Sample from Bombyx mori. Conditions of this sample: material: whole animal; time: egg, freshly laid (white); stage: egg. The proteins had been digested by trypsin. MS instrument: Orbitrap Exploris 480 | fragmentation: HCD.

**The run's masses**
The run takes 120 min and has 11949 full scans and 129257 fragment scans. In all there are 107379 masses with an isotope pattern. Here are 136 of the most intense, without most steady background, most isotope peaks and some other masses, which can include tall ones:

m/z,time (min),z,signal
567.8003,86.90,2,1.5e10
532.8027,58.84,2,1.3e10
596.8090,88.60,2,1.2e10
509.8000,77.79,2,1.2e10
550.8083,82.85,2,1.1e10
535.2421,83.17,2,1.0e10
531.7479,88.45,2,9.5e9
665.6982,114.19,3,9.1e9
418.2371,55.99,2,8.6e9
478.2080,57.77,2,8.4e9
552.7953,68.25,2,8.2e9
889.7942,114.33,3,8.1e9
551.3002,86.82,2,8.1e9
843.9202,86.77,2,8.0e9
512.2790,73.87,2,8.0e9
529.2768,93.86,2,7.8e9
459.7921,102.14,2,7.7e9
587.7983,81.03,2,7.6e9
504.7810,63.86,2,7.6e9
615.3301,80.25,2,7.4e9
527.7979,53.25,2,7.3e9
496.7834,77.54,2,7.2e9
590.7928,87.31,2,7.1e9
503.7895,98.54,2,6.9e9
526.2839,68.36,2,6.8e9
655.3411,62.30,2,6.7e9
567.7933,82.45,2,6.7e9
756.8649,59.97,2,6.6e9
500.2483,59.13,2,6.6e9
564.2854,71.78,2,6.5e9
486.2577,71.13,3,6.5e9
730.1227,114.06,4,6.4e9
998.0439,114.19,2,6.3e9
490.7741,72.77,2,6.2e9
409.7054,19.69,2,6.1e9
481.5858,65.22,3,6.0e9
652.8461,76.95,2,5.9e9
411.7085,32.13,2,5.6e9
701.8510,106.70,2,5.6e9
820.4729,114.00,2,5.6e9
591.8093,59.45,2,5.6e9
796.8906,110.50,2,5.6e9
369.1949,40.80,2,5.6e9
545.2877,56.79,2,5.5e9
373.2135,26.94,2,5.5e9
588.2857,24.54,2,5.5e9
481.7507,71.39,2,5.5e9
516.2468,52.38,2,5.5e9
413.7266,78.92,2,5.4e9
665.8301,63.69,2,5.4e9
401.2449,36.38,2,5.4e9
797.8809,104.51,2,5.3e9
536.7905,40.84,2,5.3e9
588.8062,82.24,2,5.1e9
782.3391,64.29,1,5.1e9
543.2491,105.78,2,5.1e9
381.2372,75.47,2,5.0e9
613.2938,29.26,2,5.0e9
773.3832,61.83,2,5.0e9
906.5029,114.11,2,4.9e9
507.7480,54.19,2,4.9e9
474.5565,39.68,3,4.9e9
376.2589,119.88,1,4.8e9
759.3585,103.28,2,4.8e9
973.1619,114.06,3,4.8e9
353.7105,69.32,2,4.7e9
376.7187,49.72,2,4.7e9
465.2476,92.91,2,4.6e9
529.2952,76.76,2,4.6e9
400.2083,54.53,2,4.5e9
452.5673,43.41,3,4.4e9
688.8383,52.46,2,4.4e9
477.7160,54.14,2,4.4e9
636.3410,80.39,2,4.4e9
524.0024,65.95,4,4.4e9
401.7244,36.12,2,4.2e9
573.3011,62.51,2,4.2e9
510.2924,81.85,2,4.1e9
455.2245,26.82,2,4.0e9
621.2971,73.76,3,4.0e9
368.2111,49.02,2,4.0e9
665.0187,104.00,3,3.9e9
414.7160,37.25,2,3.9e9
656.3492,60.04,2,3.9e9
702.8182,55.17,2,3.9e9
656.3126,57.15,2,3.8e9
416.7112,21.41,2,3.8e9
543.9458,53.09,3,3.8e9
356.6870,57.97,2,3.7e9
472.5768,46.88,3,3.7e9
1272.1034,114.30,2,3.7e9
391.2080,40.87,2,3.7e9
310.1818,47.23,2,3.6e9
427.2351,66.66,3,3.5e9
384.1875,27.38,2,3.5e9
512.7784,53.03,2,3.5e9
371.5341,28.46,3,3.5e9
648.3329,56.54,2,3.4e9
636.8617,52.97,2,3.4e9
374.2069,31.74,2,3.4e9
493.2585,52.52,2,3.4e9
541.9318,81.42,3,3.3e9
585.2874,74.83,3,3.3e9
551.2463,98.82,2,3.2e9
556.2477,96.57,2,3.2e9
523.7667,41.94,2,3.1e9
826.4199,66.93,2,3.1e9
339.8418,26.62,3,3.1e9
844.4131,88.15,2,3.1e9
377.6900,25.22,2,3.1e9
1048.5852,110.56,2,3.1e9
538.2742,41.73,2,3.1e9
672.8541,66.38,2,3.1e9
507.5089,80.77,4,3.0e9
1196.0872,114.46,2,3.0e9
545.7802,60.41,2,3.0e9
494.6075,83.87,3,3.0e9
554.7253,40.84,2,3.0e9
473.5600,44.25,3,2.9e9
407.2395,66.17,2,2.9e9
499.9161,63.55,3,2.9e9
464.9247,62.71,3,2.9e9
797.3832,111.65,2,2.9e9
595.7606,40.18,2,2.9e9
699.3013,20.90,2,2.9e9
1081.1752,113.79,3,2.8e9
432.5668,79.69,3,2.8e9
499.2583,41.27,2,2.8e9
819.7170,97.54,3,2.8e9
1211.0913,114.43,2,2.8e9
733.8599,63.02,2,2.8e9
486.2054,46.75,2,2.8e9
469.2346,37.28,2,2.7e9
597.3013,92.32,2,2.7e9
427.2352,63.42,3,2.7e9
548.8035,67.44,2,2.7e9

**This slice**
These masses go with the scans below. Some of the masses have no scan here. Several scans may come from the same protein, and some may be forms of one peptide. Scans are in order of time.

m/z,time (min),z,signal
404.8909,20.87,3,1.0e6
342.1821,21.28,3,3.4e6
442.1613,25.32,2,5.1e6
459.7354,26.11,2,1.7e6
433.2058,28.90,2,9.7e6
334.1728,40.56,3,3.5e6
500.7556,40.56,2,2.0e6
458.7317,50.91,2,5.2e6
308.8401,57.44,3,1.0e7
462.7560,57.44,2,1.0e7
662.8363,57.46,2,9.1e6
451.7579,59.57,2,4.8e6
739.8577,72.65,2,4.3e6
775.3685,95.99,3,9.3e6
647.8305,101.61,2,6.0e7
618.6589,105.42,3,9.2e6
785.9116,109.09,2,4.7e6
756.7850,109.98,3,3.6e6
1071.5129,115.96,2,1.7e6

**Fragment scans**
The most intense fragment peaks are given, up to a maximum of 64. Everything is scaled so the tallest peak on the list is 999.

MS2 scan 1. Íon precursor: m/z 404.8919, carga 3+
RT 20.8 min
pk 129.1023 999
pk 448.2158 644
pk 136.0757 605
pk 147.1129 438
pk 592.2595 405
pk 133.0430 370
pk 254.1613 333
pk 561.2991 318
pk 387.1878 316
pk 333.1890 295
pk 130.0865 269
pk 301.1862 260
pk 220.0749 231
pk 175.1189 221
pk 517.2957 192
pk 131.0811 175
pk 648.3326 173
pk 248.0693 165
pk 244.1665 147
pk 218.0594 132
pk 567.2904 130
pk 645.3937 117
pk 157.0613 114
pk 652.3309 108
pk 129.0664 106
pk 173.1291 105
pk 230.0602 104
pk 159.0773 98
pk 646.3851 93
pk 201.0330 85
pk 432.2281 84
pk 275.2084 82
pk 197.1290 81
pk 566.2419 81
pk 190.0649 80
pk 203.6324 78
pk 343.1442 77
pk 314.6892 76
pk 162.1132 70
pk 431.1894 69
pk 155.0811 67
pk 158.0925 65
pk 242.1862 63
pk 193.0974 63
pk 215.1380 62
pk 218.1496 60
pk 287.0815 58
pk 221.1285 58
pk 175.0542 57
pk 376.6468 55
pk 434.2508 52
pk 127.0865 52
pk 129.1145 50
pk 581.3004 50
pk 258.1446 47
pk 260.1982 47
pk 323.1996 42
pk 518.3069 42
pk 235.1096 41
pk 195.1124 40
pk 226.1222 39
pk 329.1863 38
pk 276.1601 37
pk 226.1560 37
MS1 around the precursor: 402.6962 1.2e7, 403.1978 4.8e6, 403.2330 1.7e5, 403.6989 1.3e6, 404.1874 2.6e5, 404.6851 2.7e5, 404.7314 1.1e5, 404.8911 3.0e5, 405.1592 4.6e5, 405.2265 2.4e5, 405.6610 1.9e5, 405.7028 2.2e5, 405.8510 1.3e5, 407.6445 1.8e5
ID: RPPTDEEIKK
ID confidence: highly likely
Ions assigned:
- y1-H2O, 129.1023
- y1, 147.1129
- b2, 254.1613
- y1-NH3, 130.0865
- b5, 567.2904
- y5, 646.3851
- y2, 275.2084
- y5-H2O++, 314.6892
- b4-H2O, 434.2508
- a1, 129.1145

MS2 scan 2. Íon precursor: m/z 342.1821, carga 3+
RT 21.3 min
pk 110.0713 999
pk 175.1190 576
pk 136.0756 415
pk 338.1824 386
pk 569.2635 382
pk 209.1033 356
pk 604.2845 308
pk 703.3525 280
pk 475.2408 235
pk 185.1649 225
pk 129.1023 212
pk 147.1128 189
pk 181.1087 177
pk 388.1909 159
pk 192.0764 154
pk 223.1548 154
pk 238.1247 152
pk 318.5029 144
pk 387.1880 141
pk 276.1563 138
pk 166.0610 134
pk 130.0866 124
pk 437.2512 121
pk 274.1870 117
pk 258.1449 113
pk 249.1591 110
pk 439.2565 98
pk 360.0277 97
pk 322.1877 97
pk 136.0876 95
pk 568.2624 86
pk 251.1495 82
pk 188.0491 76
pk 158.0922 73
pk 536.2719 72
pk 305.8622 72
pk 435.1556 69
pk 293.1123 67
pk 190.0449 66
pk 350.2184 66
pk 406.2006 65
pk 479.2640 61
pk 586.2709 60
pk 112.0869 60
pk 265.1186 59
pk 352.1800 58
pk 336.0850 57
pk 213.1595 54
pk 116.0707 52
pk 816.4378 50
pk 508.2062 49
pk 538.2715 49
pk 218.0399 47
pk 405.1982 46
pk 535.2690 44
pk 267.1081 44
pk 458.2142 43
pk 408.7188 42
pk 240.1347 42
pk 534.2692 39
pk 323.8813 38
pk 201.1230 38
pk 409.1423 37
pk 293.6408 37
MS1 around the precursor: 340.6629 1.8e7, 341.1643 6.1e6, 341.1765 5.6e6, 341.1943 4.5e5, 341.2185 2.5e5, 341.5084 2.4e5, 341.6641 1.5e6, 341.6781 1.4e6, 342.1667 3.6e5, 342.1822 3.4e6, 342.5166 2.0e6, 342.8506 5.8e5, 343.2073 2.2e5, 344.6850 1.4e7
ID: AHIVEHYR
ID confidence: almost certain
Ions assigned:
- imm. H, 110.0713
- y1, 175.1190
- imm. Y, 136.0756
- y2, 338.1824
- b2, 209.1033
- y4, 604.2845
- y5, 703.3525
- y3, 475.2408
- int. IV-CO, 185.1649
- a2, 181.1087
- int. HI-CO, 223.1548
- y3++, 238.1247
- y7+++, 318.5029
- b3, 322.1877
- int. HI, 251.1495
- y1-NH3, 158.0922
- int. HIV, 350.2184
- int. HIVE, 479.2640
- y4-H2O, 586.2709
- imm. R-NH3, 112.0869
- y5++, 352.1800
- int. IV, 213.1595
- y6, 816.4378
- int. EH, 267.1081
- y3-NH3, 458.2142
- y6++, 408.7188
- y4-H2O++, 293.6408

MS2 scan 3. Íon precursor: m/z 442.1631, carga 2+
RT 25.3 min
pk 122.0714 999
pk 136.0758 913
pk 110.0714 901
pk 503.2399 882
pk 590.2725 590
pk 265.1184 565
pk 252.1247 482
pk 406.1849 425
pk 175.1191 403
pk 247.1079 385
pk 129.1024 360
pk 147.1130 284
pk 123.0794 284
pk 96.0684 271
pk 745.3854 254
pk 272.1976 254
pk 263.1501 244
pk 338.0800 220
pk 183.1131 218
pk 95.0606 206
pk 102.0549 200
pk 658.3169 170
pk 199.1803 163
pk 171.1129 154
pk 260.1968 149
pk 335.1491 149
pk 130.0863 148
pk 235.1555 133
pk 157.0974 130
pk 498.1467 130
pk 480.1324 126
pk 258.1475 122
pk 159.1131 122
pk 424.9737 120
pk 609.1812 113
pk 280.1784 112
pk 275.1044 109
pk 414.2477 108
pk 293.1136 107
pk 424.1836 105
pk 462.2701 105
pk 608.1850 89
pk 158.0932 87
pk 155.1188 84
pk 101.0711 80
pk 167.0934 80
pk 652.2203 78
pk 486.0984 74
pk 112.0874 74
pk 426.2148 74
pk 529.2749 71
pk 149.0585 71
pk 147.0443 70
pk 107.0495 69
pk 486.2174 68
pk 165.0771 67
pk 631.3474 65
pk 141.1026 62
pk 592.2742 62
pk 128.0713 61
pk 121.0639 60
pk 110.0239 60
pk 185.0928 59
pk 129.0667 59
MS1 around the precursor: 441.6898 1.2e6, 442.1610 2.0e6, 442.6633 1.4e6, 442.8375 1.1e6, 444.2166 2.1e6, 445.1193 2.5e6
ID: unknown

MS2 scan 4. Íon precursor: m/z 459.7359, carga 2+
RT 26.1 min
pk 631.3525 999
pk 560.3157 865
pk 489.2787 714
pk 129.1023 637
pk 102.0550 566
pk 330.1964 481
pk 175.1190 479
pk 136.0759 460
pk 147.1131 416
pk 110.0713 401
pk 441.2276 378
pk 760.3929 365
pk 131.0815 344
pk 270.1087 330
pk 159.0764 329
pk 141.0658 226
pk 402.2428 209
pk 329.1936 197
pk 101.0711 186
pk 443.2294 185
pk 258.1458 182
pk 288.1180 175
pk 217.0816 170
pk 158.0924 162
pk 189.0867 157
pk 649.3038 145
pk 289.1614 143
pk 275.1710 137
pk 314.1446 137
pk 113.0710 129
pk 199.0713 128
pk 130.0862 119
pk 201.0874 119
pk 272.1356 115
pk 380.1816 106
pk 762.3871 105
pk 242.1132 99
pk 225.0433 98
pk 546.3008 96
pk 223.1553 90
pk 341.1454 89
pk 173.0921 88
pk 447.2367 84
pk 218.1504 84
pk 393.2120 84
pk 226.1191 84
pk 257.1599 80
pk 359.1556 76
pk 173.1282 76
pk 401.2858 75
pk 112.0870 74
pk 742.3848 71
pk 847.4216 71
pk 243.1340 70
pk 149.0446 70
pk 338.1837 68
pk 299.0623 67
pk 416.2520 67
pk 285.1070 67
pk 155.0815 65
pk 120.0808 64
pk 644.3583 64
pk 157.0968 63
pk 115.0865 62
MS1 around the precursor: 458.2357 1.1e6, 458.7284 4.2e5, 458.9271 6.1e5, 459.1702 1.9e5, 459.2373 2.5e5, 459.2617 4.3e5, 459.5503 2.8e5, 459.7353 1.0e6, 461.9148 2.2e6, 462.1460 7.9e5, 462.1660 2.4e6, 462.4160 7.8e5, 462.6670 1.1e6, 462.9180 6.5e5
ID: ASEAASLNR
ID confidence: almost certain
Ions assigned:
- y6, 631.3525
- y5, 560.3157
- y4, 489.2787
- imm. E, 102.0550
- y1, 175.1190
- y7, 760.3929
- a2, 131.0815
- b3-H2O, 270.1087
- b2, 159.0764
- b2-H2O, 141.0658
- y3, 402.2428
- b3, 288.1180
- int. SE, 217.0816
- y1-NH3, 158.0924
- int. SE-CO, 189.0867
- y2, 289.1614
- int. SE-H2O, 199.0713
- int. EA, 201.0874
- y2-NH3, 272.1356
- b4-H2O, 341.1454
- int. EA-CO, 173.0921
- b4, 359.1556
- imm. R-NH3, 112.0870
- y7-H2O, 742.3848
- y8, 847.4216

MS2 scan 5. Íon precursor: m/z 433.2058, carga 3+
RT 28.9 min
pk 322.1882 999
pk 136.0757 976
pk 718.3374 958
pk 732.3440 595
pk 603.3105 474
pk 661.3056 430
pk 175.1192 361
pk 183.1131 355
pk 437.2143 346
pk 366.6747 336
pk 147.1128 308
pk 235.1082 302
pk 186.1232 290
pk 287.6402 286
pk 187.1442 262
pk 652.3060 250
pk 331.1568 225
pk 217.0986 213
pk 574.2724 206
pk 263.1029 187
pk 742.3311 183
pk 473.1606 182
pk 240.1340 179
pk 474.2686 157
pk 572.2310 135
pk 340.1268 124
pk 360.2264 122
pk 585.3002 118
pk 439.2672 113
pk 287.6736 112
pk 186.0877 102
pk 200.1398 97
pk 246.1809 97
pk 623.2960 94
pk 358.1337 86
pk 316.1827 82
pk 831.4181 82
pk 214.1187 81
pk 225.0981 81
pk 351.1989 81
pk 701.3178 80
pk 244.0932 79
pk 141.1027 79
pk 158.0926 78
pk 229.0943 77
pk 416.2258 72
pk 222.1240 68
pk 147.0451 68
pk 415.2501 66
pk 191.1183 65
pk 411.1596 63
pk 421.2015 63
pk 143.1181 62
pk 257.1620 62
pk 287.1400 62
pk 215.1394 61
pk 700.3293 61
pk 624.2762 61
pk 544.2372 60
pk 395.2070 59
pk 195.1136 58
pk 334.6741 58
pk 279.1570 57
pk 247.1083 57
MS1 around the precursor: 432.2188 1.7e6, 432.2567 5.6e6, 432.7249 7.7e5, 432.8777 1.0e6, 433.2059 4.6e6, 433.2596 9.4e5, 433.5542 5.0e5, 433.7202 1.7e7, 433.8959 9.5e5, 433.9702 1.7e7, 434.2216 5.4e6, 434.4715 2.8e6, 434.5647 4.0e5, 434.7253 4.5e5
ID: none found

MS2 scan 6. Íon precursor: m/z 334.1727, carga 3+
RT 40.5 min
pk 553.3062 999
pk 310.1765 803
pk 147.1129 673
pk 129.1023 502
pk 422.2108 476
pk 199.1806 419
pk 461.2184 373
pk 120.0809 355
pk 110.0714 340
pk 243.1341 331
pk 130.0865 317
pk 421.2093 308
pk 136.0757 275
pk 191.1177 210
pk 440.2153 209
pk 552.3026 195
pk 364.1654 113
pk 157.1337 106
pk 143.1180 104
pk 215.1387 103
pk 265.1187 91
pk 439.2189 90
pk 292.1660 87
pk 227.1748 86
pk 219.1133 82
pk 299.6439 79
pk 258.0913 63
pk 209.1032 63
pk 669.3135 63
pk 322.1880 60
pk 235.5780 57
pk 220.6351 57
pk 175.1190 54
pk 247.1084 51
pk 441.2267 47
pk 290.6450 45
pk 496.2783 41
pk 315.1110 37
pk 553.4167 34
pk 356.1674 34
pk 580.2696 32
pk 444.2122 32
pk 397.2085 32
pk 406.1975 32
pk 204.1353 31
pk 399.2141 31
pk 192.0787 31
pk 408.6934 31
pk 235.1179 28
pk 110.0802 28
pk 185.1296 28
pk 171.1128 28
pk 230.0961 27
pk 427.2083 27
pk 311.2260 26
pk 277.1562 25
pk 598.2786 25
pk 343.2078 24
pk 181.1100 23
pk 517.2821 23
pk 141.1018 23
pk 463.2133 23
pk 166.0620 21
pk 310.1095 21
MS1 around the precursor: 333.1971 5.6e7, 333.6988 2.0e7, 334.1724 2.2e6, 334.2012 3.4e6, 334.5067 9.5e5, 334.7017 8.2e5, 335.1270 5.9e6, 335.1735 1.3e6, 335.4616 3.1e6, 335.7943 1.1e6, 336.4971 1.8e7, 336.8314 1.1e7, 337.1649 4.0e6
ID: LAFAHPC[Carbamidomethyl]GK
ID confidence: almost certain
Ions assigned:
- b6-H2O++, 310.1765
- y1, 147.1129
- y1-H2O, 129.1023
- y4, 461.2184
- imm. F, 120.0809
- imm. H, 110.0714
- y1-NH3, 130.0865
- y3, 364.1654
- a2, 157.1337
- y5++, 299.6439
- y6, 669.3135
- int. PC[Carbamidomethyl]G, 315.1110
- y8++, 444.2122
- y2, 204.1353
- y7++, 408.6934
- b2, 185.1296
- int. AFAH, 427.2083
- y5, 598.2786

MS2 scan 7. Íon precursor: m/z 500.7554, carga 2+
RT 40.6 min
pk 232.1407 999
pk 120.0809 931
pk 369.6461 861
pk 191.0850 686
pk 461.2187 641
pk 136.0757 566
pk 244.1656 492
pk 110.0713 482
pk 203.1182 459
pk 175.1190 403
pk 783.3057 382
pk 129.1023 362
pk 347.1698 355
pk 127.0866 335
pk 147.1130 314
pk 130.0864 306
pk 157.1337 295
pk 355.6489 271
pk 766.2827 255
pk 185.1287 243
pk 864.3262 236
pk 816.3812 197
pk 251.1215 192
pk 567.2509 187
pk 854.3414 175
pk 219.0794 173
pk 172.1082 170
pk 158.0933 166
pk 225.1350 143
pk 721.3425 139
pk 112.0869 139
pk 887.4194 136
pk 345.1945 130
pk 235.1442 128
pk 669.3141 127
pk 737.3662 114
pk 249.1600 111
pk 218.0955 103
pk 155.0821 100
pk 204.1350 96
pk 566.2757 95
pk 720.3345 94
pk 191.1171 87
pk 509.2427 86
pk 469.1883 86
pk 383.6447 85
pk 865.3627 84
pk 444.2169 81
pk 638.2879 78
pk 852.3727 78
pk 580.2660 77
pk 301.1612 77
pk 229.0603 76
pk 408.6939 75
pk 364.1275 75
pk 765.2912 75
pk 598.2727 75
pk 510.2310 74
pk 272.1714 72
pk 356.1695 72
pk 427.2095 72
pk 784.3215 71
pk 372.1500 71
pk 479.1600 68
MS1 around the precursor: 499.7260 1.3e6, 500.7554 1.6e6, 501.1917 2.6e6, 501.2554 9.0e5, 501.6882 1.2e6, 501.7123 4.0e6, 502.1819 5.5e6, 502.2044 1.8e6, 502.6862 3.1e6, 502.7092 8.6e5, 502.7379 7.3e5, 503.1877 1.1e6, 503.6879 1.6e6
The same neutral mass as scan 6, at another charge and at about the same time. Shared peaks include scan 6's b2, y1, y2, y4, y5, y6, y7++ and y8++.
ID: LAFAHPC[Carbamidomethyl]GK
ID confidence: almost certain
Ions assigned:
- imm. F, 120.0809
- y4, 461.2187
- imm. H, 110.0713
- y1-H2O, 129.1023
- y1, 147.1130
- y1-NH3, 130.0864
- a2, 157.1337
- b2, 185.1287
- y7, 816.3812
- y8, 887.4194
- y6, 669.3141
- y2, 204.1350
- y8++, 444.2169
- y7++, 408.6939
- y5, 598.2727
- int. FAH, 356.1695
- int. AFAH, 427.2095

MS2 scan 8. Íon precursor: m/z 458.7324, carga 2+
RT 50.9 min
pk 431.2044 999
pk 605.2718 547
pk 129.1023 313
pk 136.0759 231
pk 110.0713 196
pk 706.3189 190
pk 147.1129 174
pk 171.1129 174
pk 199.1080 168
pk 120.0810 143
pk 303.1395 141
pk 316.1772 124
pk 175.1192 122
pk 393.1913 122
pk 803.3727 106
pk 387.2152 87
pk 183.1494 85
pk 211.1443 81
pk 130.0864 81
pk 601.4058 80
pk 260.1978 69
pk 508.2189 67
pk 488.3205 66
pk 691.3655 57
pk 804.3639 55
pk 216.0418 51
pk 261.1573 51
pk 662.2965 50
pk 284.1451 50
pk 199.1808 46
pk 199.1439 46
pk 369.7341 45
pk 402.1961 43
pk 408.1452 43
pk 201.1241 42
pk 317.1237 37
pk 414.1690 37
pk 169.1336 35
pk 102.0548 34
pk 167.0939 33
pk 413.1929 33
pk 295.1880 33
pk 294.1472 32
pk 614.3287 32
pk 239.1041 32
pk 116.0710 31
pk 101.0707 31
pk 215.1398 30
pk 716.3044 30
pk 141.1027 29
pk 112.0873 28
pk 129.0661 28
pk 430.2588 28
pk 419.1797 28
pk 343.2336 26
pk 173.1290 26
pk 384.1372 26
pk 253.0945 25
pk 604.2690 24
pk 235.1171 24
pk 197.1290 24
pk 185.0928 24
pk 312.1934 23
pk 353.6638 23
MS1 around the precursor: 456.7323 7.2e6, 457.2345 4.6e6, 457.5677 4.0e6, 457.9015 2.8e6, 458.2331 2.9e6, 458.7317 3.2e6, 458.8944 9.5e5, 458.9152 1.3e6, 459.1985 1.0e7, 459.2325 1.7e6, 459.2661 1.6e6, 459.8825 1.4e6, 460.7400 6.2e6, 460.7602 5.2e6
ID: LPTPDMSR
ID confidence: almost certain
Ions assigned:
- y5, 605.2718
- y6, 706.3189
- y5++, 303.1395
- y1, 175.1192
- y3, 393.1913
- y7, 803.3727
- a2, 183.1494
- b2, 211.1443
- y4, 508.2189
- imm. R-NH3, 112.0873
- b3, 312.1934
- y6++, 353.6638

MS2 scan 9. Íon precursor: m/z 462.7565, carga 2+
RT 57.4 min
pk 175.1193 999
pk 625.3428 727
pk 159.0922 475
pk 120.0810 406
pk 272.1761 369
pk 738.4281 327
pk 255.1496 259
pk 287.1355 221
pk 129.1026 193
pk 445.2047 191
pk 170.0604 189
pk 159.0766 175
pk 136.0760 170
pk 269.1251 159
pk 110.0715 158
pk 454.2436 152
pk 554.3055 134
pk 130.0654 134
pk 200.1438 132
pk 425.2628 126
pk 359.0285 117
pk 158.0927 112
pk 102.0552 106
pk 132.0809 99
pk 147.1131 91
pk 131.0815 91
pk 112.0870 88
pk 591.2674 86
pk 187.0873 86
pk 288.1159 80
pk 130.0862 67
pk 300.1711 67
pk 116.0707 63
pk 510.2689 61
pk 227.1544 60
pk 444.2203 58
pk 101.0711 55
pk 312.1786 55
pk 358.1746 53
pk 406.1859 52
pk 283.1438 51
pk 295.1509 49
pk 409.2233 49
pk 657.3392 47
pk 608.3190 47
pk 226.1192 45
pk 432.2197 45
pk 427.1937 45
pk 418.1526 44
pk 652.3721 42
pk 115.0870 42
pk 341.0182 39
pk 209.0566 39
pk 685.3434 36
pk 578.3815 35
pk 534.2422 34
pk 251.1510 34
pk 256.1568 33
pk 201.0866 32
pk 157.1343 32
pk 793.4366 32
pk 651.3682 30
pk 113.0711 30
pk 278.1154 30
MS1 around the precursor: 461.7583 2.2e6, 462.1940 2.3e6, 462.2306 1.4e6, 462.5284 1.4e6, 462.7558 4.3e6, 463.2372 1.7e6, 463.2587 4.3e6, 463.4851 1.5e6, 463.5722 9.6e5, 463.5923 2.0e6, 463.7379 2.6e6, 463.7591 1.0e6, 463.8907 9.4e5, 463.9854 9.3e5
ID: WLAELHR
ID confidence: almost certain
Ions assigned:
- y1, 175.1193
- y5, 625.3428
- imm. W, 159.0922
- a2, 272.1761
- y6, 738.4281
- imm. H, 110.0715
- precursor-NH3++, 454.2436
- y4, 554.3055
- y3, 425.2628
- y1-NH3, 158.0927
- imm. E, 102.0552
- imm. R-NH3, 112.0870
- b2, 300.1711
- y2, 312.1786
- y2-NH3, 295.1509
- y5-NH3, 608.3190
- int. LH, 251.1510
- int. AE, 201.0866

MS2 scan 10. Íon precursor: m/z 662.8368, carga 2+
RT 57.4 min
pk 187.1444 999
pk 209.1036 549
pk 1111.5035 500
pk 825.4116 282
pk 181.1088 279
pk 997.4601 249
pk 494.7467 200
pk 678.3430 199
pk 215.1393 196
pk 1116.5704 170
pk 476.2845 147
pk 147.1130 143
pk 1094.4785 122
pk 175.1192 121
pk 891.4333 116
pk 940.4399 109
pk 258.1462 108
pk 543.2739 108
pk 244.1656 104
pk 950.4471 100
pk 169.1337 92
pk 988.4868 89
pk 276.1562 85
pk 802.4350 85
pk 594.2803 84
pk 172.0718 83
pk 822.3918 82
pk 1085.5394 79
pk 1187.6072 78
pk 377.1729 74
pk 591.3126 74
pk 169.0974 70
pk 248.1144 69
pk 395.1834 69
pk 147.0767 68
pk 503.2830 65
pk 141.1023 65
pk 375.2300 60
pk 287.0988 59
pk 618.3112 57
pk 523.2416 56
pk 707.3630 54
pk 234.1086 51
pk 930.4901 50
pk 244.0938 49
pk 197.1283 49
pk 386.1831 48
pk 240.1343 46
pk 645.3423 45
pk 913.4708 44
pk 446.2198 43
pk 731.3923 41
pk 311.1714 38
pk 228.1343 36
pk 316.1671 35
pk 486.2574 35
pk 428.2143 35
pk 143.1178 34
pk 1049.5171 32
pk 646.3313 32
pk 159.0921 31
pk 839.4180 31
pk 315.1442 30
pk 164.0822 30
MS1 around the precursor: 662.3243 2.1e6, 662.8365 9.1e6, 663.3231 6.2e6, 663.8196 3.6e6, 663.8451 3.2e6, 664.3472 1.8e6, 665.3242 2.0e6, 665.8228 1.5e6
ID: HAWQALDQVEK
ID confidence: almost certain
Ions assigned:
- b2, 209.1036
- a2, 181.1088
- y9, 1116.5704
- y1, 147.1130
- y2-H2O, 258.1462
- b8, 950.4471
- y2, 276.1562
- y7, 802.4350
- b5, 594.2803
- b7, 822.3918
- y10, 1187.6072
- b3-H2O, 377.1729
- b3, 395.1834
- y4, 503.2830
- y5, 618.3112
- b4, 523.2416
- b6, 707.3630
- y8, 930.4901
- int. AWQ, 386.1831
- y8-NH3, 913.4708
- y6, 731.3923
- y4-NH3, 486.2574
- int. QALD, 428.2143
- b9, 1049.5171
- imm. W, 159.0921
Probable second peptide in the scan: TLNGDFSDTTVR, 2+, precursor 663.33. Ions: y1 175.1192, b2 215.1393, y4 476.2845, y5 591.3126, y6 678.3430, y7 825.4116, y8 940.4399, y9 997.4601, y10 1111.5035

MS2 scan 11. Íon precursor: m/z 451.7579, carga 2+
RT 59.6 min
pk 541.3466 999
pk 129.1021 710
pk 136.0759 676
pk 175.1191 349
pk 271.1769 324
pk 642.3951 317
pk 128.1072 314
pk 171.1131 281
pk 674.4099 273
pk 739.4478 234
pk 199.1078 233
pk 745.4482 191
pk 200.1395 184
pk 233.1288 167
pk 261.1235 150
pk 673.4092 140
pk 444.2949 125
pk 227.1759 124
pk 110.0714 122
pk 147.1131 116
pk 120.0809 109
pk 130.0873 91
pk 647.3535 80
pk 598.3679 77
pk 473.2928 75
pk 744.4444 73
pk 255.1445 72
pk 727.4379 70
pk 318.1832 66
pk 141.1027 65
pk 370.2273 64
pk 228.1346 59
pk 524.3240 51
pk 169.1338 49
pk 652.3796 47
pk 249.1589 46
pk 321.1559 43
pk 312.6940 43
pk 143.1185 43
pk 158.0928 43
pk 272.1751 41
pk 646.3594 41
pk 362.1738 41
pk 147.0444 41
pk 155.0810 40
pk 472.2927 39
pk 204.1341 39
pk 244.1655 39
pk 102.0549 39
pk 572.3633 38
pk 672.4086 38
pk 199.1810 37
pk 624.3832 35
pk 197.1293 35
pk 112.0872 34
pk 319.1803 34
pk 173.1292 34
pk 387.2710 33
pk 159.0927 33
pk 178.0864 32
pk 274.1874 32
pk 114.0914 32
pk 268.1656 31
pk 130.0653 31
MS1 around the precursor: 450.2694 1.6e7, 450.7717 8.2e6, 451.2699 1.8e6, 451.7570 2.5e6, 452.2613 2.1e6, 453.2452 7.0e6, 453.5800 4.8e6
ID: YPTPGLVR
ID confidence: almost certain
Ions assigned:
- y5, 541.3466
- imm. Y, 136.0759
- y1, 175.1191
- y5++, 271.1769
- y6, 642.3951
- int. GL, 171.1131
- y7, 739.4478
- int. PT, 199.1078
- a2, 233.1288
- b2, 261.1235
- y4, 444.2949
- y7++, 370.2273
- y5-NH3, 524.3240
- y6-H2O++, 312.6940
- int. GL-CO, 143.1185
- y1-NH3, 158.0928
- b3, 362.1738
- int. PG, 155.0810
- y6-H2O, 624.3832
- imm. R-NH3, 112.0872
- y3, 387.2710
- y2, 274.1874
- int. PGL, 268.1656

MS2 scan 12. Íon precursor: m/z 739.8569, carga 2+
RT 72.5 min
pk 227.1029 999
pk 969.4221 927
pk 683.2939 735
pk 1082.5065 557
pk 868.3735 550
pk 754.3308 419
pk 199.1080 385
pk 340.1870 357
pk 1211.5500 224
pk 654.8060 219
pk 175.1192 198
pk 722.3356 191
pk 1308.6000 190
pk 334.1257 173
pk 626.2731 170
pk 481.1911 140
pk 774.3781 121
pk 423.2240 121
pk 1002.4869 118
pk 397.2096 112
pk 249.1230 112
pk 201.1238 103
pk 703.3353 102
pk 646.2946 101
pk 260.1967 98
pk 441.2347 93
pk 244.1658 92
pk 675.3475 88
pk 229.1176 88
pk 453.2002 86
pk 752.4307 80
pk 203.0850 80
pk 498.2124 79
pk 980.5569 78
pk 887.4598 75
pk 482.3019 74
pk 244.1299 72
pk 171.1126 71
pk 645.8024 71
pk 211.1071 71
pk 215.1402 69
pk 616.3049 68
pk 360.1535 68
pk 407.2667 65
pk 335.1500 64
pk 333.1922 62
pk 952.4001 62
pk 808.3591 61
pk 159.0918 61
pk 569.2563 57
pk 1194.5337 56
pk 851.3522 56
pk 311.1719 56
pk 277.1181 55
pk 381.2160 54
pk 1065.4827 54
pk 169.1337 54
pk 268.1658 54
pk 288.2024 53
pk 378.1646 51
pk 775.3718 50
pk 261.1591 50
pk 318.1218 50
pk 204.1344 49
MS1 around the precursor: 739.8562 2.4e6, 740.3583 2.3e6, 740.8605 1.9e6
ID: GLPELTNAGGAYC[Carbamidomethyl]R
ID confidence: almost certain
Ions assigned:
- int. PE, 227.1029
- y9, 969.4221
- y6, 683.2939
- y10, 1082.5065
- y8, 868.3735
- y7, 754.3308
- int. PE-CO, 199.1080
- int. LPE, 340.1870
- y11, 1211.5500
- y12++, 654.8060
- y1, 175.1192
- y12, 1308.6000
- y5, 626.2731
- y3-NH3, 481.1911
- b4, 397.2096
- y12-NH3++, 646.2946
- int. PELT, 441.2347
- y3, 498.2124
- b2, 171.1126
- y12-H2O++, 645.8024
- int. LT, 215.1402
- y2, 335.1500
- y9-NH3, 952.4001
- y4, 569.2563
- y8-NH3, 851.3522
- y10-NH3, 1065.4827
- b3, 268.1658
- y2-NH3, 318.1218

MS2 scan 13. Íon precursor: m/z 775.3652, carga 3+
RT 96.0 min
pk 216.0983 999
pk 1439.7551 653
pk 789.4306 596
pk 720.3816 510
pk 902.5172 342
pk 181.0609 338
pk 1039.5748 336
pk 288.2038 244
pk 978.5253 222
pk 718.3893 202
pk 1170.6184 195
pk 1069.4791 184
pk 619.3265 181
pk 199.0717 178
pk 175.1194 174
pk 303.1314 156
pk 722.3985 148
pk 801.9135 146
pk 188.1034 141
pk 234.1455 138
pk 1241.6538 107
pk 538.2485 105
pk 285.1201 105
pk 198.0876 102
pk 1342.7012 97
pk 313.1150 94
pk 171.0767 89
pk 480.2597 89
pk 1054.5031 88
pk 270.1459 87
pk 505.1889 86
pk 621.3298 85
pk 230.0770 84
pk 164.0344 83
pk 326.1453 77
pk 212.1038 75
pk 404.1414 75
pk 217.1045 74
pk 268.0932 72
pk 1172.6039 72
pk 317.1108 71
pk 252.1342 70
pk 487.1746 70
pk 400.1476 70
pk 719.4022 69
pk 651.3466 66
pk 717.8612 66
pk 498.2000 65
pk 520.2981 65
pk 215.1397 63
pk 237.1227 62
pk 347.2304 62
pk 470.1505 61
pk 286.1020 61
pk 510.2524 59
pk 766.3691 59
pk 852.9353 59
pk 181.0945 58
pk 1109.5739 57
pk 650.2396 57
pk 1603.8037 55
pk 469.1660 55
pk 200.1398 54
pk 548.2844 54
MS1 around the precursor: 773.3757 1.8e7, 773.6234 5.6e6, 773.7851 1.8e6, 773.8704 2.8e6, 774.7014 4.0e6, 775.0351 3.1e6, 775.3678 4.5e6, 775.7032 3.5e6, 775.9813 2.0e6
ID: unassigned
Seems to contain ions of: SQSSNDTYPTAMHIAVAMELR, 3+, precursor 774.70. Ions: y1 175.1194, b2 216.0983, y2 288.2038, b3 303.1314, y4 548.2844, y5 619.3265, y6 718.3893, y7 789.4306, y8 902.5172, y9 1039.5748, y10 1170.6184, y11 1241.6538, y12 1342.7012, y13 1439.7551

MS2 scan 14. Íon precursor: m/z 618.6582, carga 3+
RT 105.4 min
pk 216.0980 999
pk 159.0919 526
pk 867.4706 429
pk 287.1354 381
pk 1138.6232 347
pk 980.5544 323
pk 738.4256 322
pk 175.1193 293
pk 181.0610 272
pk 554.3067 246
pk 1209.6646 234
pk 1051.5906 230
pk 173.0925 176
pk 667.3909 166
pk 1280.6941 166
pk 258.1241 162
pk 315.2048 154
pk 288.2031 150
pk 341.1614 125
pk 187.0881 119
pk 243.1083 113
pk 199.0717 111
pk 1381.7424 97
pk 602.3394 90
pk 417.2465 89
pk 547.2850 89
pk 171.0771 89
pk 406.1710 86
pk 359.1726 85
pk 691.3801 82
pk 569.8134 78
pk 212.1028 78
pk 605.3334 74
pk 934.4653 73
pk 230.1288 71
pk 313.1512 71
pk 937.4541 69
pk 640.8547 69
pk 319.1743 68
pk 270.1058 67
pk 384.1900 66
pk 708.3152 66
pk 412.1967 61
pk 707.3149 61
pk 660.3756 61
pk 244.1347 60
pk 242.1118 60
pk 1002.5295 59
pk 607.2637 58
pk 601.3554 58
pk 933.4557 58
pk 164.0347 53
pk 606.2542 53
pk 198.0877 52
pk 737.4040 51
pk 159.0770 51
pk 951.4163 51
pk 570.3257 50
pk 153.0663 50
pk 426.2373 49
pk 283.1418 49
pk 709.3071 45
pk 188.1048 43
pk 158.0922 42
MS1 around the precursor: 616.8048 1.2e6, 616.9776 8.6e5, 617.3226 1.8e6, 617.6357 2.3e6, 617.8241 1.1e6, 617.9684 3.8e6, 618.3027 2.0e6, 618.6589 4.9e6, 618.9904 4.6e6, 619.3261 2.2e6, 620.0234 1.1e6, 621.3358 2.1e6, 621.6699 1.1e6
ID: SQAWTAASALEALHELR
ID confidence: almost certain
Ions assigned:
- b2, 216.0980
- imm. W, 159.0919
- y7, 867.4706
- b3, 287.1354
- y10, 1138.6232
- y8, 980.5544
- y6, 738.4256
- y1, 175.1193
- y4, 554.3067
- y11, 1209.6646
- y9, 1051.5906
- int. TA, 173.0925
- y5, 667.3909
- y12, 1280.6941
- int. AW, 258.1241
- y2, 288.2031
- int. AWT-H2O, 341.1614
- b2-NH3, 199.0717
- y13, 1381.7424
- y3, 417.2465
- int. AWT, 359.1726
- y13++, 691.3801
- y10++, 569.8134
- y11++, 605.3334
- int. AW-CO, 230.1288
- y12++, 640.8547
- b3-NH3, 270.1058
- b2-H2O, 198.0877
- int. AS, 159.0770
- a2, 188.1048
- y1-NH3, 158.0922

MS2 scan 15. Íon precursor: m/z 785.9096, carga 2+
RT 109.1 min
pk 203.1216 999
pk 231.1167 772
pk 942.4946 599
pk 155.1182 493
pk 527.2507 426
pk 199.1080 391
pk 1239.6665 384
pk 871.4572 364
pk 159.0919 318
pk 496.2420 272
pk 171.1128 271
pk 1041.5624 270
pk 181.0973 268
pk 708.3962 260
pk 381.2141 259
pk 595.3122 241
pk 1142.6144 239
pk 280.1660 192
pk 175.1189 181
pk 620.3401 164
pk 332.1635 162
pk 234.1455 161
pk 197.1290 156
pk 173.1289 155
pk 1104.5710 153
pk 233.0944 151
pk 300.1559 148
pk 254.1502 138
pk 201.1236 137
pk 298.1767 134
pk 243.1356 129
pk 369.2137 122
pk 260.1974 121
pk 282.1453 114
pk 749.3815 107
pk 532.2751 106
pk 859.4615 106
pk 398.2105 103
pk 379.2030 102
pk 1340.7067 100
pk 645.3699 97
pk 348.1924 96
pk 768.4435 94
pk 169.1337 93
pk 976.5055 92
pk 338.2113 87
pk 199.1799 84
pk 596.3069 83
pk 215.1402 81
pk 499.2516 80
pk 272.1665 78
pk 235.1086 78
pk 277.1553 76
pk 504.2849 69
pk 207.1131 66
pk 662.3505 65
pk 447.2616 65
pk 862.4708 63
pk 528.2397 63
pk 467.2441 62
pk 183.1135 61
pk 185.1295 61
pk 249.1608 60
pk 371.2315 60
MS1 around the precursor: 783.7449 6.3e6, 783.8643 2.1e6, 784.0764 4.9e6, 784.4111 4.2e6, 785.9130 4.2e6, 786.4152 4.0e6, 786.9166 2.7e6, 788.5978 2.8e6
ID: VMTPTVAYLVDFSK
ID confidence: highly likely
Ions assigned:
- a2, 203.1216
- b2, 231.1167
- y8, 942.4946
- int. TP, 199.1080
- y11, 1239.6665
- y7, 871.4572
- y4, 496.2420
- int. VA, 171.1128
- y9, 1041.5624
- int. TP-H2O, 181.0973
- y6, 708.3962
- y3, 381.2141
- y5, 595.3122
- y10, 1142.6144
- int. PTV-H2O, 280.1660
- y11++, 620.3401
- b3, 332.1635
- y2, 234.1455
- int. TV-CO, 173.1289
- int. MT, 233.0944
- int. TPT, 300.1559
- int. TV, 201.1236
- int. PTV, 298.1767
- int. PTVA, 369.2137
- int. TPT-H2O, 282.1453
- int. PTVAY, 532.2751
- y12, 1340.7067
- int. AYL, 348.1924
- int. AY, 235.1086
- int. YL, 277.1553
- int. AY-CO, 207.1131
- y12-NH3++, 662.3505
- int. VAYL, 447.2616
- int. TV-H2O, 183.1135
- int. YL-CO, 249.1608

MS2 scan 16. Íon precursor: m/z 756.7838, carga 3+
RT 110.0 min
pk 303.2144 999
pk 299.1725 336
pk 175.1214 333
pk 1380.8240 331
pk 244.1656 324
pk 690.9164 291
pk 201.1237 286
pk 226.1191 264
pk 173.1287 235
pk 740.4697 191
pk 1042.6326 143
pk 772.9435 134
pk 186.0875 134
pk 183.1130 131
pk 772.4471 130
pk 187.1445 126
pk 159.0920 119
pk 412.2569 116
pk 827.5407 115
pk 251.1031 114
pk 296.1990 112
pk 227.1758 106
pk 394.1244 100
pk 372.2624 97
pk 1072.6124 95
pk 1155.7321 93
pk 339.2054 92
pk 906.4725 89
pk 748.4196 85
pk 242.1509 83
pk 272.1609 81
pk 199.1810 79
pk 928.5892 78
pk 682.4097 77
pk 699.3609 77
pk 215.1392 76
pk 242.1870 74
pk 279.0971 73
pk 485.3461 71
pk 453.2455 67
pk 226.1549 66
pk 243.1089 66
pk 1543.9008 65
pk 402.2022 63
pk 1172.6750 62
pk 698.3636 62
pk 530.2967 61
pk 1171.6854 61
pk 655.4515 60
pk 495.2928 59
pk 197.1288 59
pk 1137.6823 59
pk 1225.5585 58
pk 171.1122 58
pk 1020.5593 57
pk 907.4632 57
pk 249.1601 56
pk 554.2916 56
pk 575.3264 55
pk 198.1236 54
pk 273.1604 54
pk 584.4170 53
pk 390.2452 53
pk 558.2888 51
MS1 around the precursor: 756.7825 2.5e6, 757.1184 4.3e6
ID: VTIGQLLYPQLNTATAVLKPK
ID confidence: almost certain
Ions assigned:
- int. IGQ, 299.1725
- y13, 1380.8240
- y2, 244.1656
- y13++, 690.9164
- b2, 201.1237
- a2, 173.1287
- y10, 1042.6326
- y14++ 13C, 772.9435
- b2-H2O, 183.1130
- y14++, 772.4471
- int. IGQL, 412.2569
- y8, 827.5407
- b3-H2O, 296.1990
- y3, 372.2624
- y11, 1155.7321
- int. PQL, 339.2054
- int. TIG, 272.1609
- y9, 928.5892
- y13-NH3++, 682.4097
- y4, 485.3461
- int. PQLN, 453.2455
- y2-H2O, 226.1549
- y14, 1543.9008
- y6, 655.4515
- int. PQLNT, 554.2916
- y5, 584.4170

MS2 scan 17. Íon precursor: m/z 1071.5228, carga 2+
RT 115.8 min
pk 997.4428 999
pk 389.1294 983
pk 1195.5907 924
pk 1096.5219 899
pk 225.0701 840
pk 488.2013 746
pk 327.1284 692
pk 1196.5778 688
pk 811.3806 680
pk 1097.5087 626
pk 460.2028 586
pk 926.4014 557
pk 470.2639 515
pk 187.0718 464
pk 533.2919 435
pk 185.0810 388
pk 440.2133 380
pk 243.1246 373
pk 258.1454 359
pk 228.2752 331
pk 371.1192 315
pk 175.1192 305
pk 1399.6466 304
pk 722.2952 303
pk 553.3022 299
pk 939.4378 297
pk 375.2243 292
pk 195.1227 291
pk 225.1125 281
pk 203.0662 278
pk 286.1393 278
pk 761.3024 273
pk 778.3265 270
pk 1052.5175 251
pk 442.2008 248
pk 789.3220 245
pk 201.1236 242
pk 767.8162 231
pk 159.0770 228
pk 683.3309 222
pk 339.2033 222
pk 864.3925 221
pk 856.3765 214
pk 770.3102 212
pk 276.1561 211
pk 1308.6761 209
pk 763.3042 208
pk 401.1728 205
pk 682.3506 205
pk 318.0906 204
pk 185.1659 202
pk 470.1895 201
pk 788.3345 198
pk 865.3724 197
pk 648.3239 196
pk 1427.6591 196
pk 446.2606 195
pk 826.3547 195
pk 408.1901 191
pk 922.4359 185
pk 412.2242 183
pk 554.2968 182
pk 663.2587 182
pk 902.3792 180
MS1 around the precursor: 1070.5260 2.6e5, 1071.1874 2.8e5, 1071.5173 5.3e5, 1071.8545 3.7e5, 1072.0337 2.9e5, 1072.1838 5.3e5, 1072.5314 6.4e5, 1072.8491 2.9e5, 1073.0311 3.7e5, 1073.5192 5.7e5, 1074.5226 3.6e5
ID: no reliable match

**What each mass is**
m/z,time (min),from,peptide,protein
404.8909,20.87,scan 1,RPPTDEEIKK,Protein DEK (A0A8R2DK12)
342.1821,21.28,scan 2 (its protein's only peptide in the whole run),AHIVEHYR,CHHC U11-48K-type domain-containing protein (A0A8R1WGS4) (rests on one peptide)
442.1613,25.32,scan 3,no label,-
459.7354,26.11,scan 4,ASEAASLNR,ZZ-type domain-containing protein (A0A8R2AUG6)
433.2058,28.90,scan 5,no label,-
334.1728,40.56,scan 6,LAFAHPC[Carbamidomethyl]GK,Glycogen debranching enzyme (A0A8R2R4E8)
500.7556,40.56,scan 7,LAFAHPC[Carbamidomethyl]GK,Glycogen debranching enzyme (A0A8R2R4E8)
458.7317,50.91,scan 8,LPTPDMSR,ZZ-type domain-containing protein (A0A8R2AUG6)
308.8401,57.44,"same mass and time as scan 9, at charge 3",WLAELHR,Glycogen debranching enzyme (A0A8R2R4E8)
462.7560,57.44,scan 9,WLAELHR,Glycogen debranching enzyme (A0A8R2R4E8)
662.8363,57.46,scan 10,HAWQALDQVEK,Glycogen debranching enzyme (A0A8R2R4E8)
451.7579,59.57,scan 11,YPTPGLVR,Glycogen debranching enzyme (A0A8R2R4E8)
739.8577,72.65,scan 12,GLPELTNAGGAYC[Carbamidomethyl]R,Glycogen debranching enzyme (A0A8R2R4E8)
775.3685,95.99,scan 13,no label,-
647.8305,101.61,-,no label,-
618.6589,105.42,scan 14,SQAWTAASALEALHELR,Glycogen debranching enzyme (A0A8R2R4E8)
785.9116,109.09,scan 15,VMTPTVAYLVDFSK,-
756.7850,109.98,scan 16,VTIGQLLYPQLNTATAVLKPK,ZZ-type domain-containing protein (A0A8R2AUG6)
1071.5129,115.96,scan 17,no label,-

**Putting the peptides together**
- Scans 4, 8 and 16: 3 peptides of ZZ-type domain-containing protein (101736823, A0A8R2AUG6). These scans cover residues 167-174, 299-307 and 487-507 of its 614 residues.
- Scans 6, 7, 9, 10, 11, 12 and 14: 6 peptides of Glycogen debranching enzyme (A0A8R2R4E8). These scans cover residues 1340-1346, 1350-1357, 1440-1450, 1507-1515, 1541-1554 and 1559-1575 of its 1585 residues.